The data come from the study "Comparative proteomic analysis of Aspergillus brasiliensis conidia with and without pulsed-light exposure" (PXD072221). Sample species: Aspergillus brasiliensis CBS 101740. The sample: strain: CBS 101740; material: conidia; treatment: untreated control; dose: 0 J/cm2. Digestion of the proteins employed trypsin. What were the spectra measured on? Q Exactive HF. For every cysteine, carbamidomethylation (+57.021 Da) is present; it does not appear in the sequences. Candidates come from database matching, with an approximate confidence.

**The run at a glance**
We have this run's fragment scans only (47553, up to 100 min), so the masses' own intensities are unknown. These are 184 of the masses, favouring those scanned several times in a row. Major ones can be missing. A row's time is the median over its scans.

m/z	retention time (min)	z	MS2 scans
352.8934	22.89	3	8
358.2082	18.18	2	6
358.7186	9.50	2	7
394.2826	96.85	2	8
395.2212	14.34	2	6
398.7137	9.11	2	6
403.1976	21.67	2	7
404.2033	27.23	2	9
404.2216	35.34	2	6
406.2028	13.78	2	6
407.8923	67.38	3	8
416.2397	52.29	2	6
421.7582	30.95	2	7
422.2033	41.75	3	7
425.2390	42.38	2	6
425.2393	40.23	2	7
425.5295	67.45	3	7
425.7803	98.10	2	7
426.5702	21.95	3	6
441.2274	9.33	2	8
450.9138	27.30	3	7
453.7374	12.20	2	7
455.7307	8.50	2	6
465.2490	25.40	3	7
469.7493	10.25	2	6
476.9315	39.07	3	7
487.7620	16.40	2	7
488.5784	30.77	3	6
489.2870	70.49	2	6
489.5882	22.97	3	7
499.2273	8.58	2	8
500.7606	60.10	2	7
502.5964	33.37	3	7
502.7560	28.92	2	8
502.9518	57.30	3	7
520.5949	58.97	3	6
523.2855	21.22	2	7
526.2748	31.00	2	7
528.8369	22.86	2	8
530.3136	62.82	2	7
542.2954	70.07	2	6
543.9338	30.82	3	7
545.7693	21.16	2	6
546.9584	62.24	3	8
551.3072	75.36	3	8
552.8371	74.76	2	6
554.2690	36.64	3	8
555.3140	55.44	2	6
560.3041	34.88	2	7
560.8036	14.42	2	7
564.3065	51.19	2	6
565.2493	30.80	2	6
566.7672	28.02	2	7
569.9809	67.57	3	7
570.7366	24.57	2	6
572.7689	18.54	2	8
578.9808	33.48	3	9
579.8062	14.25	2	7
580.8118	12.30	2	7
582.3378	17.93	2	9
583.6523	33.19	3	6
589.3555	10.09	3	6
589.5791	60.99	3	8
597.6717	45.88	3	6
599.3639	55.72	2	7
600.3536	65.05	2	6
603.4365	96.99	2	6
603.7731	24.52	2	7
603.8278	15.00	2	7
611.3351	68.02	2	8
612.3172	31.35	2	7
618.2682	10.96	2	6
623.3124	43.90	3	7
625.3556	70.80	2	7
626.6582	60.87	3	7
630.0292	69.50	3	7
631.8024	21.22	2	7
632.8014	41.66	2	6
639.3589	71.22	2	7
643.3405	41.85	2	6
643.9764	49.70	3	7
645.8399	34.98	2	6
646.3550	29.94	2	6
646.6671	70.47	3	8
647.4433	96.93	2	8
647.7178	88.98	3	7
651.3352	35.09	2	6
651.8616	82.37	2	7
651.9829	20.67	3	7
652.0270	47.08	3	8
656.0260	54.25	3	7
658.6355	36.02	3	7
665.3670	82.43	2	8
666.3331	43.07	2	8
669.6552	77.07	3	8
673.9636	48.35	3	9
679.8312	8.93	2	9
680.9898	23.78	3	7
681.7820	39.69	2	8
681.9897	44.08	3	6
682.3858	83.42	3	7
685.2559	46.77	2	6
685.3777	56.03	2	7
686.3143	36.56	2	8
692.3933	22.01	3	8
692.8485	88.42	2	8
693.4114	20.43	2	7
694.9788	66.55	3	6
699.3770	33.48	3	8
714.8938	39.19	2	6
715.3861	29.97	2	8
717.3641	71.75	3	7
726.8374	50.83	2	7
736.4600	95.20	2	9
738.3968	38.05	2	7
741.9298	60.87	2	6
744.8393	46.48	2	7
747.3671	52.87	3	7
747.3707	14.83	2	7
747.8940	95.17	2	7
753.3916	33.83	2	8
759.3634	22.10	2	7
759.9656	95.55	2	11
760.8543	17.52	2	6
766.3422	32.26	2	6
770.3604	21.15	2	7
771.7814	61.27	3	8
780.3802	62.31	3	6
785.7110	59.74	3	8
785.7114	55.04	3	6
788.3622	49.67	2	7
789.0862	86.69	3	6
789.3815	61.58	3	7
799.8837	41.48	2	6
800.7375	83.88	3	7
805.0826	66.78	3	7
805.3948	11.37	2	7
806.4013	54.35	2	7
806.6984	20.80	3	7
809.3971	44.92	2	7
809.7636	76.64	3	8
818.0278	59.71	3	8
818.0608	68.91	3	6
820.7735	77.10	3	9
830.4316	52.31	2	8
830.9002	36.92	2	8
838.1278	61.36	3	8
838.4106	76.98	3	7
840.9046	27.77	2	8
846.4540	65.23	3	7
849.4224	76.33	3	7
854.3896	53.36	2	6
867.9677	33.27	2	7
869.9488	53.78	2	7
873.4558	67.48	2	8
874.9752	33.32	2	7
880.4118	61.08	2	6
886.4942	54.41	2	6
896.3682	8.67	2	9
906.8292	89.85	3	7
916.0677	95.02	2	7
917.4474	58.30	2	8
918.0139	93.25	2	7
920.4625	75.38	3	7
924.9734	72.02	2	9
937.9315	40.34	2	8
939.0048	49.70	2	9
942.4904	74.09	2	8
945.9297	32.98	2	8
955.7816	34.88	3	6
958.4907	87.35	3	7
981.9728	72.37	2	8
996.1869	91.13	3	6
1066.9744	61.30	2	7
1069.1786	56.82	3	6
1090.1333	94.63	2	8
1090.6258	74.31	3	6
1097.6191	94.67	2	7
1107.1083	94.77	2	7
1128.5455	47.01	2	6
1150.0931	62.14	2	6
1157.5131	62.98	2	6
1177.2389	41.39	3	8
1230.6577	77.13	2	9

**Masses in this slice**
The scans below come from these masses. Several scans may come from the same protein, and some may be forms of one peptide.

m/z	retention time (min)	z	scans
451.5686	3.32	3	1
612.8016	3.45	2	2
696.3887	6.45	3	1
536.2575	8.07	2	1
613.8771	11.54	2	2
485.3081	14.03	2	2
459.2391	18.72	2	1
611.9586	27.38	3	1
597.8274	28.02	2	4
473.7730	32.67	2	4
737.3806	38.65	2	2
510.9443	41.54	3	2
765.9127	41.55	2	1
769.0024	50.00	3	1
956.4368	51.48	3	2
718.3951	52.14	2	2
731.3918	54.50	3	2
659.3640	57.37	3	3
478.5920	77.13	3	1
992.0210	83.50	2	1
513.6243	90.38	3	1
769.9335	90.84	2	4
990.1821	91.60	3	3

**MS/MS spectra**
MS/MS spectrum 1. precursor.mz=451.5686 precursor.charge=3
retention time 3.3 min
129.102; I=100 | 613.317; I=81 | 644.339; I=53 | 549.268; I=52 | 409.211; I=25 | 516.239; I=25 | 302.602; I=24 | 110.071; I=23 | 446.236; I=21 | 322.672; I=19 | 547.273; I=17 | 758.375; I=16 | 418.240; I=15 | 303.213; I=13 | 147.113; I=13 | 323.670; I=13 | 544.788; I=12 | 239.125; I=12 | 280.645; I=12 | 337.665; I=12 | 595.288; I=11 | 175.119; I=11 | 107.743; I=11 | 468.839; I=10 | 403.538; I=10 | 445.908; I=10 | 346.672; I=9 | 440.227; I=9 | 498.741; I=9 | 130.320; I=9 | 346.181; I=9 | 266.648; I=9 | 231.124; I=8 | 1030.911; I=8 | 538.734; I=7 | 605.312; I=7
Peptide call: KLDHTNPEDRK
Match confidence: near certain
Peak annotations:
129.10	y1-H2O
644.34	y5
110.07	H immonium
322.67	y5²⁺
547.27	y4
758.38	y6
418.24	y3
303.21	y2
147.11	y1
239.13	b4-NH3²⁺
595.29	b10-NH3²⁺
346.67	b6-NH3²⁺
498.74	y8²⁺
346.18	b6-H2O²⁺

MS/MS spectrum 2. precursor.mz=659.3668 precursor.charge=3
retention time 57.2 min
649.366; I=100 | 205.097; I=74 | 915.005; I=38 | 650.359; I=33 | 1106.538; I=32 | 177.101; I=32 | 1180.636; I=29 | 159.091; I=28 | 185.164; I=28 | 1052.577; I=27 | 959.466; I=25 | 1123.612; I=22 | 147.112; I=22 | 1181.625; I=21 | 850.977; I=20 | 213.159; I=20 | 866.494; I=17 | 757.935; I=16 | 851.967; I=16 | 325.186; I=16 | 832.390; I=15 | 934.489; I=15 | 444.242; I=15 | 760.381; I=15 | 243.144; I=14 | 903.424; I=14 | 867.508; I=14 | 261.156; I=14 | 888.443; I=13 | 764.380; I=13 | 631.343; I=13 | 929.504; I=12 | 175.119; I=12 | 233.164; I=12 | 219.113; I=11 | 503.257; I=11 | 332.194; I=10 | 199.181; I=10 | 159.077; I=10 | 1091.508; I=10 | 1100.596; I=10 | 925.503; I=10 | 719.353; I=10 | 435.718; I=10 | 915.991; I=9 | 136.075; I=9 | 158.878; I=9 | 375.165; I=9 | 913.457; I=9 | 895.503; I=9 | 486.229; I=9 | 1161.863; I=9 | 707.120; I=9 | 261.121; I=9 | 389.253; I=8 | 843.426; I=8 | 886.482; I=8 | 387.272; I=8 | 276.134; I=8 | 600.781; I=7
Peptide call: FGAWTRPLLGLDPYNKK
Match confidence: very likely
Peak annotations:
649.37	y5
205.10	b2
915.01	y16²⁺
177.10	a2
159.09	W immonium
147.11	y1
850.98	y14²⁺
757.94	y13²⁺
325.19	y5²⁺
934.49	y8
243.14	internal NK
929.50	b8
503.26	internal PYNK
719.35	b6
136.08	Y immonium
375.17	internal PYN
261.12	internal PY
389.25	y3
276.13	b3

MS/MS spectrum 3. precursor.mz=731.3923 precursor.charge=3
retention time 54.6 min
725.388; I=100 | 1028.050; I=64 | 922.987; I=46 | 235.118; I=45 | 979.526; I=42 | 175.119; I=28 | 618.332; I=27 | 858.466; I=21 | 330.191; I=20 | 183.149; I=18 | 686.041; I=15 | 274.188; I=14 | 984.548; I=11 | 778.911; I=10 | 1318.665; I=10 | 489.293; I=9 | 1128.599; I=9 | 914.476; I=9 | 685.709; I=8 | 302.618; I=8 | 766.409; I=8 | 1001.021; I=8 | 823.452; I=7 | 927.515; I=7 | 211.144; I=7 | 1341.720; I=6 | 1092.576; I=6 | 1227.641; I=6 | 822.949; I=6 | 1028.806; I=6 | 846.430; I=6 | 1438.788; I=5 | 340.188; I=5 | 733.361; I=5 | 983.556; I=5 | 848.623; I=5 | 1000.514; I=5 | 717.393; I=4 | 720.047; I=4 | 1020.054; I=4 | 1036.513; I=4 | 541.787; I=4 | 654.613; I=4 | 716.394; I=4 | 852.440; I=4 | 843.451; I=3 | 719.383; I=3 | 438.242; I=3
Peptide call: HPLEALGRPEFVLDEWKR
Match confidence: near certain
Peak annotations:
725.39	p-H2O³⁺
1028.05	y17²⁺
922.99	y15²⁺
235.12	b2
979.53	y16²⁺
175.12	y1
618.33	y4
858.47	y14²⁺
330.19	b3-H2O
183.15	internal PL-CO
686.04	y17³⁺ isotope
778.91	b14-H2O²⁺
1318.67	y10
489.29	y3
914.48	y15-NH3²⁺
685.71	y17³⁺
766.41	y12²⁺
1001.02	b17-NH3²⁺
823.45	y13²⁺ isotope
927.52	y7-H2O
211.14	internal PL
1092.58	y8
822.95	y13²⁺
846.43	y6
340.19	internal PLE
733.36	y5
1000.51	b17-H2O²⁺
541.79	b10-H2O²⁺
852.44	b15²⁺
843.45	b15-H2O²⁺

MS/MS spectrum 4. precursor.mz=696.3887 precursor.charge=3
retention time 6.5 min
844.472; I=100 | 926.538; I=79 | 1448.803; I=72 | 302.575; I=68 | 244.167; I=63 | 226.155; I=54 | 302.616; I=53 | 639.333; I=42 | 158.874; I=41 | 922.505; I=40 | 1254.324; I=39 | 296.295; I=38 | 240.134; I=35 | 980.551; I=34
Peptide call: KEAAPAAPAEPKPAEEKKPK
Match confidence: toss-up
Peak annotations:
844.47	y16²⁺
926.54	y8
1448.80	y13
244.17	y2
226.16	y2-H2O
922.51	b18²⁺
240.13	b2-H2O

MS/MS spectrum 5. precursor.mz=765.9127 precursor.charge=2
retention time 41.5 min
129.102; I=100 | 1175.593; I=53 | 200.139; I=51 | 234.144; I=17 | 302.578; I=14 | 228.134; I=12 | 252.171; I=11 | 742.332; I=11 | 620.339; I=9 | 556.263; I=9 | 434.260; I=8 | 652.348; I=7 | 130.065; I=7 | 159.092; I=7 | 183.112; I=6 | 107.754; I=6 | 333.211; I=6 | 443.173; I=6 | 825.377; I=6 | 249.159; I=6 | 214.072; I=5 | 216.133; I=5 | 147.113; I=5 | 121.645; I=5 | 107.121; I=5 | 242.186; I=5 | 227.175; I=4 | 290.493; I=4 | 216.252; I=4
Peptide call: NLKPDTEIWTVSK
Match confidence: near certain
Peak annotations:
129.10	y1-H2O
1175.59	y10
200.14	a2
234.14	y2
228.13	b2
620.34	y5
556.26	internal PDTEI
434.26	y4
652.35	y11²⁺
159.09	W immonium
333.21	y3
443.17	internal PDTE
216.13	y2-H2O
147.11	y1
242.19	internal LK

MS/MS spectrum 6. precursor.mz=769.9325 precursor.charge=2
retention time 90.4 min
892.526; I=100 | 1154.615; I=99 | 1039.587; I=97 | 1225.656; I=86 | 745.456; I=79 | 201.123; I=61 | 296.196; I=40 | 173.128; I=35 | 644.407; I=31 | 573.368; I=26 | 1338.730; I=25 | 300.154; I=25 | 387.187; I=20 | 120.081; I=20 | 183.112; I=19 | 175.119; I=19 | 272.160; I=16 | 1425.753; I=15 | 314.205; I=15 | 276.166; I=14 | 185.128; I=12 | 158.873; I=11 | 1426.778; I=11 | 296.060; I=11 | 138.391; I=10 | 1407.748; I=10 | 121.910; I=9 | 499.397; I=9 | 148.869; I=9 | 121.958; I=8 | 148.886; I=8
Peptide call: ISLADFFTAALLTR
Match confidence: near certain
Peak annotations:
892.53	y8
1154.62	y10
1039.59	y9
1225.66	y11
745.46	y7
201.12	b2
296.20	b3-H2O
173.13	a2
644.41	y6
573.37	y5
1338.73	y12
300.15	internal LAD
387.19	internal SLAD
120.08	F immonium
183.11	b2-H2O
175.12	y1
272.16	internal SLA
1425.75	y13
314.21	b3
276.17	y2
185.13	internal LA
1407.75	y13-H2O

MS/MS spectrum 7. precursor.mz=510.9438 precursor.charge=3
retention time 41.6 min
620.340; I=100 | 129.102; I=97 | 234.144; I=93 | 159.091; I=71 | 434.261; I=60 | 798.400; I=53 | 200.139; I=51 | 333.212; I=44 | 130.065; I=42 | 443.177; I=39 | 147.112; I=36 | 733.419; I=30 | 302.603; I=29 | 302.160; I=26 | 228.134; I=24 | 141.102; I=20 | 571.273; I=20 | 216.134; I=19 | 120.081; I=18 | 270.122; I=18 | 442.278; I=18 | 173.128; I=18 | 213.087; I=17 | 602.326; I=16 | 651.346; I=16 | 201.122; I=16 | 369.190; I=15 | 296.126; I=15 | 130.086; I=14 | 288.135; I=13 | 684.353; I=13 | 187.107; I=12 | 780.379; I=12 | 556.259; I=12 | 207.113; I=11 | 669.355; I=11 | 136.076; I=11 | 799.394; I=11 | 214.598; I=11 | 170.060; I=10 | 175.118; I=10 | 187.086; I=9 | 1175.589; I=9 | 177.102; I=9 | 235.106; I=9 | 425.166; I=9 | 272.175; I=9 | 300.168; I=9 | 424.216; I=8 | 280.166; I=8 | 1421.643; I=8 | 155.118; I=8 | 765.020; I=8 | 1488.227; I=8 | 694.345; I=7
The same neutral mass as scan 5, in a different charge state and at about the same time. Shared peaks include scan 5's b2, y1, y2, y3, y4, y5 and y10.
Peptide call: NLKPDTEIWTVSK
Match confidence: near certain
Peak annotations:
620.34	y5
129.10	y1-H2O
234.14	y2
159.09	W immonium
434.26	y4
798.40	b7
200.14	a2
333.21	y3
443.18	internal PDTE
147.11	y1
733.42	y6
302.16	y5-NH3²⁺
228.13	b2
216.13	y2-H2O
270.12	internal WT-H2O
173.13	internal TV-CO
213.09	internal PD
602.33	y5-H2O
651.35	b6-H2O
201.12	internal TV
130.09	y1-NH3
288.14	internal WT
187.11	internal VS
780.38	b7-H2O
556.26	internal PDTEI
669.36	b6
1175.59	y10
272.18	internal IW-CO
300.17	internal IW

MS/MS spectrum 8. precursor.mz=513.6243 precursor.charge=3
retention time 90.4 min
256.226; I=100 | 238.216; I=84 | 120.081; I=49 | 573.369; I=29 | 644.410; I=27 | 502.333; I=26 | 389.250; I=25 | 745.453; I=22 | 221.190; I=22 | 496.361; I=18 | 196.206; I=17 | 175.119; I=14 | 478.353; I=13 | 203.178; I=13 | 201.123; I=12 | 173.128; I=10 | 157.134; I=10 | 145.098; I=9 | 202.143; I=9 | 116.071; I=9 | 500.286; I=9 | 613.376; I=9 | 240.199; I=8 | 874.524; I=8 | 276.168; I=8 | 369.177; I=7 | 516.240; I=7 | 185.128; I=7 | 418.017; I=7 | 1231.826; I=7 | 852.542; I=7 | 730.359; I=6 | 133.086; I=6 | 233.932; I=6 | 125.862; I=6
The same neutral mass as scan 6, at another charge and at about the same time. Recurring here: scan 6's b2, y1, y2, y5, y6 and y7.
Peptide call: ISLADFFTAALLTR
Match confidence: near certain
Peak annotations:
120.08	F immonium
573.37	y5
644.41	y6
502.33	y4
389.25	y3
745.45	y7
175.12	y1
201.12	b2
173.13	a2
874.52	y8-H2O
276.17	y2

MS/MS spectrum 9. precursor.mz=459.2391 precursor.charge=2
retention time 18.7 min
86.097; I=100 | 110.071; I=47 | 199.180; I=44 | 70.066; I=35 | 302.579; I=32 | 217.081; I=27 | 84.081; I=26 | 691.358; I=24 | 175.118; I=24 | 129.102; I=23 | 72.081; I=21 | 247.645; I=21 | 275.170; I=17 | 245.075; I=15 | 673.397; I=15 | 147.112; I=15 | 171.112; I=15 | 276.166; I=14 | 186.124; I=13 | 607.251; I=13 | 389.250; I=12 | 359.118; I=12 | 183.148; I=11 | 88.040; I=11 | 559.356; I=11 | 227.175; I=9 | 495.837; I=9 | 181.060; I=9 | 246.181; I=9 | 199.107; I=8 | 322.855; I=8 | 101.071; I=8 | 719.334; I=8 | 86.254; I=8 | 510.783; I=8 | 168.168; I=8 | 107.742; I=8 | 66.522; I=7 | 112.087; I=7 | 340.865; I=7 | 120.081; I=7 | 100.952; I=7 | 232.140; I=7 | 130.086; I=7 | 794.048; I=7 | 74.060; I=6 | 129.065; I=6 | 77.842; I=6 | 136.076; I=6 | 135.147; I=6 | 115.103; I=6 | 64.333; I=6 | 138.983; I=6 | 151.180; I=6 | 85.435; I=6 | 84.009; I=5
Peptide call: DENVAITR
Match confidence: near certain
Peak annotations:
86.10	L/I immonium
217.08	a2
175.12	y1
72.08	V immonium
245.08	b2
673.40	y6
276.17	y2
389.25	y3
359.12	b3
88.04	a1
559.36	y5
112.09	R-NH3 immonium
74.06	T immonium

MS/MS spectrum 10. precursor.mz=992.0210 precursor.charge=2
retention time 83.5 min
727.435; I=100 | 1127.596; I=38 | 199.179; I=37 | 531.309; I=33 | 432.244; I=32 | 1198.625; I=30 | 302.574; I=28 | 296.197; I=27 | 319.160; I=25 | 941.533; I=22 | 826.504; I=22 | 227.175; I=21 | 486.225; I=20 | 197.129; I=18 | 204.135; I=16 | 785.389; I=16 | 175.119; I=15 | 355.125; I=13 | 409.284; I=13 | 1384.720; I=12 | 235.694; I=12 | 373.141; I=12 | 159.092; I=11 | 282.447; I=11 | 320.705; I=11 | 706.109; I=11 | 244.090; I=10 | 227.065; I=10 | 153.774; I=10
Peptide call: LIEDQWAWDVPVVIDGK
Match confidence: very likely
Peak annotations:
727.44	y7
1127.60	y10
199.18	a2
531.31	y5
432.24	y4
1198.63	y11
296.20	internal VPV
319.16	y3
941.53	y9
826.50	y8
227.18	b2
197.13	internal VP
204.14	y2
785.39	b6
1384.72	y12
159.09	W immonium
244.09	internal DQ

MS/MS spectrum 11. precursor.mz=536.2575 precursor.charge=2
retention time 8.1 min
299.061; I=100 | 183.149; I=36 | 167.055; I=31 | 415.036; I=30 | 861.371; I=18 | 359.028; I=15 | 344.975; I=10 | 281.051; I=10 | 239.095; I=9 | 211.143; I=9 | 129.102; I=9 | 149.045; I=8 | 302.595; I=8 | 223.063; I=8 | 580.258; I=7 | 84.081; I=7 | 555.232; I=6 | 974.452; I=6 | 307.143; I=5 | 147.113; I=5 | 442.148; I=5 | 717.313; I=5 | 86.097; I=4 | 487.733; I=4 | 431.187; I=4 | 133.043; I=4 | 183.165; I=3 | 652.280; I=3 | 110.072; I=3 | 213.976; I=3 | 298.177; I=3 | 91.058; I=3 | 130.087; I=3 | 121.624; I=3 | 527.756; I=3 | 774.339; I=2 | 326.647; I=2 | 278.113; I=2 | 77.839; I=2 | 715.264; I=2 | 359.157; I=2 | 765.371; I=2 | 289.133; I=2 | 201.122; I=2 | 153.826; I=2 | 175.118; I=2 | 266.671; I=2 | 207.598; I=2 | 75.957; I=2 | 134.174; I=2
Peptide call: PLSGHCLCK
Match confidence: near certain
Peak annotations:
183.15	a2
861.37	y7
211.14	b2
129.10	y1-H2O
580.26	y4
84.08	K-NH3 immonium
974.45	y8
307.14	y2
147.11	y1
442.15	internal SGHC
717.31	y5
86.10	L/I immonium
487.73	y8²⁺
431.19	y7²⁺
133.04	C(cam) immonium
652.28	b6
110.07	H immonium
298.18	b3
130.09	y1-NH3
774.34	y6
326.65	b6²⁺
359.16	y5²⁺
765.37	b7
289.13	y2-H2O

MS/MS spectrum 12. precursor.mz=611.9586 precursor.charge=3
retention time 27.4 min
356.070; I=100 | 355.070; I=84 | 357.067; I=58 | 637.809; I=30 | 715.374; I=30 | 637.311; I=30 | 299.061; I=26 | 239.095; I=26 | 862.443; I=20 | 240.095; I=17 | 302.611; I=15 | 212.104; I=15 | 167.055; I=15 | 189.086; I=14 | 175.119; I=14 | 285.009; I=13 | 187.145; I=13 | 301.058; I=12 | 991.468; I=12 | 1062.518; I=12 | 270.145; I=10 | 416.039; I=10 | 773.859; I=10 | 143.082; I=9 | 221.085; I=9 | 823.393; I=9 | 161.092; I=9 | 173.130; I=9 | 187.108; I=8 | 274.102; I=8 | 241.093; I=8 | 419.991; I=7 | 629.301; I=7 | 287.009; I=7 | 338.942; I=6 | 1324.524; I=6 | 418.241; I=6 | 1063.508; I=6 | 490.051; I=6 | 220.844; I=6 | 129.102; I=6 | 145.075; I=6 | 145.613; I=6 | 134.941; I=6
Peptide call: STVSADPNAEFPAEKDR
Match confidence: near certain
Peak annotations:
637.81	y11²⁺ isotope
715.37	y6
637.31	y11²⁺
862.44	y7
189.09	b2
175.12	y1
1062.52	y9
270.15	b3-H2O
773.86	y14²⁺
823.39	y15²⁺
161.09	a2
274.10	internal SAD
418.24	y3

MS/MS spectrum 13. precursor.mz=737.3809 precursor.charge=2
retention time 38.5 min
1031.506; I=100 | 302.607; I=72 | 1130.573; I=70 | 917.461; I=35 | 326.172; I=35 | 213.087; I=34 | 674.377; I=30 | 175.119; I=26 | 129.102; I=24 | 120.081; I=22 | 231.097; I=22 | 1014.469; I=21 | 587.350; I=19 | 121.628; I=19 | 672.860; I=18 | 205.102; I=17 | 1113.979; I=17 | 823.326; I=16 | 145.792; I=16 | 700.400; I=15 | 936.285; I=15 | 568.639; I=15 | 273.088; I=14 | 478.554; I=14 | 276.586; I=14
Peptide call: ETIVNNESGEIIR
Match confidence: near certain
Peak annotations:
1031.51	y9
1130.57	y10
917.46	y8
326.17	b3-H2O
213.09	b2-H2O
674.38	y6
175.12	y1
231.10	b2
1014.47	y9-NH3
587.35	y5
672.86	y12²⁺

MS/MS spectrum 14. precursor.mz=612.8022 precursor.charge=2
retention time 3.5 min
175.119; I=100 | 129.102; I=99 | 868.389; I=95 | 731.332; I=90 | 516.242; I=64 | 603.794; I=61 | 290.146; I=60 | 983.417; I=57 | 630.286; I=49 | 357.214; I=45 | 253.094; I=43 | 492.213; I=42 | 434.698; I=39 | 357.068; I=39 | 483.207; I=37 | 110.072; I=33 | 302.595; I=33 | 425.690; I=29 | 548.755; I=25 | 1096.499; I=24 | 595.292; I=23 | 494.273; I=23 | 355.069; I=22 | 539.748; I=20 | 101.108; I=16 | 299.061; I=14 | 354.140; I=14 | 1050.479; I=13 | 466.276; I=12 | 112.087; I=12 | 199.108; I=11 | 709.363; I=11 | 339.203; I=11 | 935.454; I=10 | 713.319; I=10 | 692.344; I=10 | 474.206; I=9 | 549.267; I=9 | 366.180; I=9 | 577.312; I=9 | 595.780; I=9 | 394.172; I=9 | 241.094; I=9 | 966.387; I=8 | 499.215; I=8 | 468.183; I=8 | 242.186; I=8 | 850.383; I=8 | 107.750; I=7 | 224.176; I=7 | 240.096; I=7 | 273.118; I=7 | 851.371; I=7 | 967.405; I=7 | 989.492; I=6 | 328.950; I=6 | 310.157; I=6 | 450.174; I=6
Compared with scan 1, the neutral mass is about 128.09 Da lighter. Moved by the same mass, divided by the ion's charge: that scan's y2 to 175.12 (y1 here), y3 to 290.15 (y2 here), y5 to 516.24 (y4 here), y6 to 630.29 (y5 here), y8²⁺ to 434.70 (y7²⁺ here).
Peptide call: KLDHTNPEDR
Match confidence: near certain
Peak annotations:
175.12	y1
868.39	y7
731.33	y6
516.24	y4
603.79	p-H2O²⁺
290.15	y2
983.42	y8
630.29	y5
357.21	b3
253.09	internal DH
492.21	y8²⁺
434.70	y7²⁺
483.21	y8-H2O²⁺
110.07	H immonium
425.69	y7-H2O²⁺
548.76	y9²⁺
1096.50	y9
494.27	b4
539.75	y9-H2O²⁺
101.11	a1
354.14	internal DHT
1050.48	b9
466.28	a4
112.09	R-NH3 immonium
709.36	b6
339.20	b3-H2O
935.45	b8
713.32	y6-H2O
692.34	b6-NH3
366.18	internal LDH
577.31	b5-H2O
966.39	y8-NH3
499.22	y4-NH3
468.18	internal DHTN
242.19	b2
850.38	y7-H2O
224.18	b2-H2O
273.12	y2-NH3
851.37	y7-NH3

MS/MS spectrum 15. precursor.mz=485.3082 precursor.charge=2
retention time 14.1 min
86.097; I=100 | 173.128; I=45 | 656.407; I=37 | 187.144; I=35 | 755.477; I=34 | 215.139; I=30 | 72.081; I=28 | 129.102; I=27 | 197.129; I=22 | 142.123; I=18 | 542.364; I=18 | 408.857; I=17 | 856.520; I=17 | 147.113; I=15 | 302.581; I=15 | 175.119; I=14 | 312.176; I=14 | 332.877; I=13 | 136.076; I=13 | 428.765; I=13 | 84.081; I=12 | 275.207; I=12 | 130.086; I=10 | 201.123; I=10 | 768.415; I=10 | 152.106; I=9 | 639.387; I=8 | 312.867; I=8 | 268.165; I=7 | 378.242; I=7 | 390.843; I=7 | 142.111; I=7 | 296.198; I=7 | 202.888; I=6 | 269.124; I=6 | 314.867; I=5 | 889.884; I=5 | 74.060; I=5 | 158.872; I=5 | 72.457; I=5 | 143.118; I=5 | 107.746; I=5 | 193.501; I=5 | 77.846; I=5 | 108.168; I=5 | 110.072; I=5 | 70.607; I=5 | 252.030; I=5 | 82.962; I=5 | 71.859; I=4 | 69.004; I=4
Peptide call: LTVNGPIKK
Match confidence: near certain
Peak annotations:
86.10	L/I immonium
173.13	internal TV-CO
656.41	y6
187.14	a2
755.48	y7
215.14	b2
72.08	V immonium
129.10	y1-H2O
197.13	b2-H2O
542.36	y5
856.52	y8
147.11	y1
428.77	y8²⁺
84.08	K-NH3 immonium
275.21	y2
130.09	y1-NH3
201.12	internal TV
639.39	y6-NH3
268.17	internal GPI
378.24	y7²⁺
296.20	b3-H2O
269.12	internal NGP
74.06	T immonium

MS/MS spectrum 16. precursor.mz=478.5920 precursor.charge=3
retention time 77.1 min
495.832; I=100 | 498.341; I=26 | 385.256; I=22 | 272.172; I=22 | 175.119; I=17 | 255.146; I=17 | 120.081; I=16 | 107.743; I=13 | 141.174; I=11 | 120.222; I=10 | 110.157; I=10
Peptide call: WLSFANSELLPR selected as M+1
Match confidence: very likely
Peak annotations:
498.34	y4
385.26	y3
272.17	y2
175.12	y1
255.15	y2-NH3
120.08	F immonium

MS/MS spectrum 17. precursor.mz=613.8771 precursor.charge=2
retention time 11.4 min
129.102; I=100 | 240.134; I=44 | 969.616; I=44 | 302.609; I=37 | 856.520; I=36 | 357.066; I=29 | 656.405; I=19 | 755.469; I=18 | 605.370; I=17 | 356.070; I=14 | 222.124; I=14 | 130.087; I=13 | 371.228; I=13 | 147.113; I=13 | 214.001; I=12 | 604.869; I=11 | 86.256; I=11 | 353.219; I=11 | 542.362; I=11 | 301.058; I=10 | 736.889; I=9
Compared with scan 15, this peptide measures about 257.14 Da heavier. The peaks in common include scan 15's y1, y5, y6, y7 and y8.
Peptide call: EKLTVNGPIKK
Match confidence: near certain
Peak annotations:
129.10	y1-H2O
240.13	b2-H2O
969.62	y9
856.52	y8
656.41	y6
755.47	y7
605.37	p-NH3²⁺
130.09	y1-NH3
371.23	b3
147.11	y1
604.87	p-H2O²⁺
353.22	b3-H2O
542.36	y5

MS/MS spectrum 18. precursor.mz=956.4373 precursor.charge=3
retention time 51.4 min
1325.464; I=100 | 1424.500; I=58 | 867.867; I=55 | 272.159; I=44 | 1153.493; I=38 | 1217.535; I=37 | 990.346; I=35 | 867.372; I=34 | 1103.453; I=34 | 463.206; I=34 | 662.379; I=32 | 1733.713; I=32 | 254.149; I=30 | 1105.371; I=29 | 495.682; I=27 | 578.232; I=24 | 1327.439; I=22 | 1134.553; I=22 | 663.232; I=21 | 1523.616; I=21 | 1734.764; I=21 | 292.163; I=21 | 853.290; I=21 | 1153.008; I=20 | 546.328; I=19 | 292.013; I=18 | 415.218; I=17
Peptide call: AVTYKVDVEEPLVVGYDHCDDCQR
Match confidence: very likely
Peak annotations:
1325.46	y10
867.87	y14²⁺ isotope
272.16	b3
990.35	y7
867.37	y14²⁺
1103.45	y18²⁺
463.21	y3
662.38	b6
1733.71	y14
254.15	b3-H2O
1105.37	y8
495.68	y7²⁺
578.23	y4
1134.55	b10
663.23	y10²⁺
1523.62	y12
292.16	internal YK
853.29	y6
1153.01	y19²⁺

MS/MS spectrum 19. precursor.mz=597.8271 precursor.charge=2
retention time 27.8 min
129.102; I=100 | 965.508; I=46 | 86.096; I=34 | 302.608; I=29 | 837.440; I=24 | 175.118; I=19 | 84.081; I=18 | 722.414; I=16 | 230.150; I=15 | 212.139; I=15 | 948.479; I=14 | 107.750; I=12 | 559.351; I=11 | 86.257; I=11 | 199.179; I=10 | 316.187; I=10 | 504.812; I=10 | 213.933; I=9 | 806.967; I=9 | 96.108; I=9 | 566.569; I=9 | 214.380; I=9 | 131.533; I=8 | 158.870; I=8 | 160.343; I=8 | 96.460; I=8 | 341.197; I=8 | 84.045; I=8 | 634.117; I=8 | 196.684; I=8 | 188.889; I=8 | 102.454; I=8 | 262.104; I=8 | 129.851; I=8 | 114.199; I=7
Peptide call: TKQDYASILR
Match confidence: near certain
Peak annotations:
965.51	y8
86.10	L/I immonium
837.44	y7
175.12	y1
84.08	K-NH3 immonium
722.41	y6
230.15	b2
212.14	b2-H2O
948.48	y8-NH3
559.35	y5
84.05	Q-NH3 immonium

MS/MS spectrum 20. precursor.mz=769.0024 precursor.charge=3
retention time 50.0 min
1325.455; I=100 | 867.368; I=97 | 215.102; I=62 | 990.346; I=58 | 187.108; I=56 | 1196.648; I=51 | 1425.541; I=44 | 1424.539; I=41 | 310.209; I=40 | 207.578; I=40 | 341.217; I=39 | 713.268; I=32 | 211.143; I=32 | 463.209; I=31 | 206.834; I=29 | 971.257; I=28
Relative to scan 18, the neutral mass is about 562.30 Da lighter. Shared peaks include scan 18's y3, y7, y10 and y14²⁺.
Peptide call: VDVEEPLVVGYDHCDDCQR
Match confidence: very likely
Peak annotations:
1325.46	y10
867.37	y14²⁺
215.10	b2
990.35	y7
187.11	a2
310.21	internal PLV
211.14	internal PL
463.21	y3

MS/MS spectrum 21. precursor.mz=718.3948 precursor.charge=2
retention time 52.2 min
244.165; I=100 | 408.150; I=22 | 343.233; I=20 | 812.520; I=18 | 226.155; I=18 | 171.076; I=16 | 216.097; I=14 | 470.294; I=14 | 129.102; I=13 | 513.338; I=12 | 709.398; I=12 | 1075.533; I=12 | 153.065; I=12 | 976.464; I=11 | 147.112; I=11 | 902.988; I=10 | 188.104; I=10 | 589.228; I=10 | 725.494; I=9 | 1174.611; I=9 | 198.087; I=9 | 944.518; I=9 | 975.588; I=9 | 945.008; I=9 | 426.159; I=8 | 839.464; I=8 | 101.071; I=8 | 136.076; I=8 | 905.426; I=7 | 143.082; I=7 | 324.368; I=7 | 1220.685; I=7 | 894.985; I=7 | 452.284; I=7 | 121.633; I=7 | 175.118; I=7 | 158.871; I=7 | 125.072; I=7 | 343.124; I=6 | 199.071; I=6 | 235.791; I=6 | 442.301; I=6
Peptide call: QSGSTYSLVAVVPK
Match confidence: near certain
Peak annotations:
244.17	y2
343.23	y3
812.52	y8
226.16	y2-H2O
216.10	b2
129.10	y1-H2O
513.34	y5
1075.53	b11-H2O
976.46	b10-H2O
147.11	y1
188.10	a2
725.49	y7
1174.61	b12-H2O
198.09	b2-H2O
975.59	y9
101.07	a1
136.08	Y immonium
905.43	b9-H2O
1220.69	y12
343.12	b4-NH3
199.07	b2-NH3
442.30	y4

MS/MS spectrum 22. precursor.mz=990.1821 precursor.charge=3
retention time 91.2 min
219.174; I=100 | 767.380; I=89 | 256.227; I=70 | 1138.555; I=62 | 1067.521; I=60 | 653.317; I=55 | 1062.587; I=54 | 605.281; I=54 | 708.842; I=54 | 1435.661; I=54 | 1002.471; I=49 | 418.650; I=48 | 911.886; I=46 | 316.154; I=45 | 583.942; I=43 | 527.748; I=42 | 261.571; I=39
Peptide call: IPAFEGANGFTLSEVIAIAVYVTSQNEK
Match confidence: toss-up
Peak annotations:
1138.56	y10
1067.52	y9
605.28	y5

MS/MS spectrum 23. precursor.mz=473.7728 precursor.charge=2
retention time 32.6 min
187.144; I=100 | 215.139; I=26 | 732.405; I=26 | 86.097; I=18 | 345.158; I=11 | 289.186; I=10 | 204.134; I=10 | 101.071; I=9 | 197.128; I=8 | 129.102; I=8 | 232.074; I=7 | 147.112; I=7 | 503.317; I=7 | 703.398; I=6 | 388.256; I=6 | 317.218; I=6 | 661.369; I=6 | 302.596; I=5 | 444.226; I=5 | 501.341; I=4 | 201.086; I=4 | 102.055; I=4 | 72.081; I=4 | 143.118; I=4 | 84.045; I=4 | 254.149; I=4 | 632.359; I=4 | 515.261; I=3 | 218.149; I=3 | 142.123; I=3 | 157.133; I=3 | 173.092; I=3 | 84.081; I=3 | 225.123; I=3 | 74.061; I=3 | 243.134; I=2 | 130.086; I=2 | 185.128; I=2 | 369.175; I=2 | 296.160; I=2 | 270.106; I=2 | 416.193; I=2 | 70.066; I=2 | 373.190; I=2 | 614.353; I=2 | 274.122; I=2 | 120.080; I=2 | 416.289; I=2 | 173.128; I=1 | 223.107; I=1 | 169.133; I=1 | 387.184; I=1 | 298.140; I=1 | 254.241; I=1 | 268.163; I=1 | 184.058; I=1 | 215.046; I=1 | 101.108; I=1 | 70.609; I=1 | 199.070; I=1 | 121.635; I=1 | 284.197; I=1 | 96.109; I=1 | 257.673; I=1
Peptide call: TIACLVAAK
Match confidence: near certain
Peak annotations:
187.14	a2
215.14	b2
732.41	y7
86.10	L/I immonium
345.16	internal IAC
289.19	y3
197.13	b2-H2O
129.10	y1-H2O
232.07	internal AC
147.11	y1
388.26	y4
661.37	y6
444.23	internal ACLV
501.34	y5
72.08	V immonium
218.15	y2
157.13	internal IA-CO
84.08	K-NH3 immonium
74.06	a1
130.09	y1-NH3
185.13	internal IA
373.19	internal CLV
274.12	internal CL
268.16	b3-H2O
101.11	K immonium
284.20	internal LVA

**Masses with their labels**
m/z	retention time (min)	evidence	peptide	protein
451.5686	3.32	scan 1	KLDHTNPEDRK	Elongation factor 1-gamma (A0A1L9UBW1)
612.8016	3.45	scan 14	KLDHTNPEDR	Elongation factor 1-gamma (A0A1L9UBW1)
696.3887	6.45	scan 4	KEAAPAAPAEPKPAEEKKPK (uncertain)	Elongation factor 1-gamma (A0A1L9UBW1), if the peptide is right
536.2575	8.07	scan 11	PLSGHCLCK	CENP-V/GFA domain-containing protein (A0A1L9UD32)
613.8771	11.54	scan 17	EKLTVNGPIKK	CENP-V/GFA domain-containing protein (A0A1L9UD32)
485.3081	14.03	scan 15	LTVNGPIKK	CENP-V/GFA domain-containing protein (A0A1L9UD32)
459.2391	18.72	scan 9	DENVAITR	Elongation factor 1-gamma (A0A1L9UBW1)
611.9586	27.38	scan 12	STVSADPNAEFPAEKDR	GST C-terminal domain-containing protein (A0A1L9U7E3)
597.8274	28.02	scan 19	TKQDYASILR	Elongation factor 1-gamma (A0A1L9UBW1)
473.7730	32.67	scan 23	TIACLVAAK	Elongation factor 1-gamma (A0A1L9UBW1)
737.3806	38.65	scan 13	ETIVNNESGEIIR	GST C-terminal domain-containing protein (A0A1L9U7E3)
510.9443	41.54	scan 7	NLKPDTEIWTVSK	CENP-V/GFA domain-containing protein (A0A1L9UD32)
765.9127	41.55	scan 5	NLKPDTEIWTVSK	CENP-V/GFA domain-containing protein (A0A1L9UD32)
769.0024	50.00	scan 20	VDVEEPLVVGYDHCDDCQR	CENP-V/GFA domain-containing protein (A0A1L9UD32)
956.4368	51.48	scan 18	AVTYKVDVEEPLVVGYDHCDDCQR	CENP-V/GFA domain-containing protein (A0A1L9UD32)
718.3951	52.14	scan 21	QSGSTYSLVAVVPK	CENP-V/GFA domain-containing protein (A0A1L9UD32)
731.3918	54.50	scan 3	HPLEALGRPEFVLDEWKR	Elongation factor 1-gamma (A0A1L9UBW1)
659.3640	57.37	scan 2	FGAWTRPLLGLDPYNKK	Elongation factor 1-gamma (A0A1L9UBW1)
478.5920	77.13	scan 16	WLSFANSELLPR selected as M+1	Elongation factor 1-gamma (A0A1L9UBW1)
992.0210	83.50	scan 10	LIEDQWAWDVPVVIDGK	Elongation factor 1-gamma (A0A1L9UBW1)
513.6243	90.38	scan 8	ISLADFFTAALLTR	Elongation factor 1-gamma (A0A1L9UBW1)
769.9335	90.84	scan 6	ISLADFFTAALLTR	Elongation factor 1-gamma (A0A1L9UBW1)
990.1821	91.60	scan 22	IPAFEGANGFTLSEVIAIAVYVTSQNEK (uncertain)	Elongation factor 1-gamma (A0A1L9UBW1), if the peptide is right

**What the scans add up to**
- Scans 1, 2, 3, 6, 8, 9, 10, 14, 16, 19 and 23: 10 peptides of Elongation factor 1-gamma (ASPBRDRAFT_132450, A0A1L9UBW1). These scans cover residues 15-23, 91-129, 160-173, 185-192, 250-267 and 371-398 of its 409 residues. Scans 4 and 22 may belong here too.
- Scans 5, 7, 11, 15, 17, 18, 20 and 21: 7 peptides of CENP-V/GFA domain-containing protein (ASPBRDRAFT_131017, A0A1L9UD32). These scans cover residues 2-59 and 107-119 of its 136 residues.
- Scans 12 and 13: 2 peptides of GST C-terminal domain-containing protein (ASPBRDRAFT_200182, A0A1L9U7E3). These scans cover residues 27-43 and 131-143 of its 332 residues.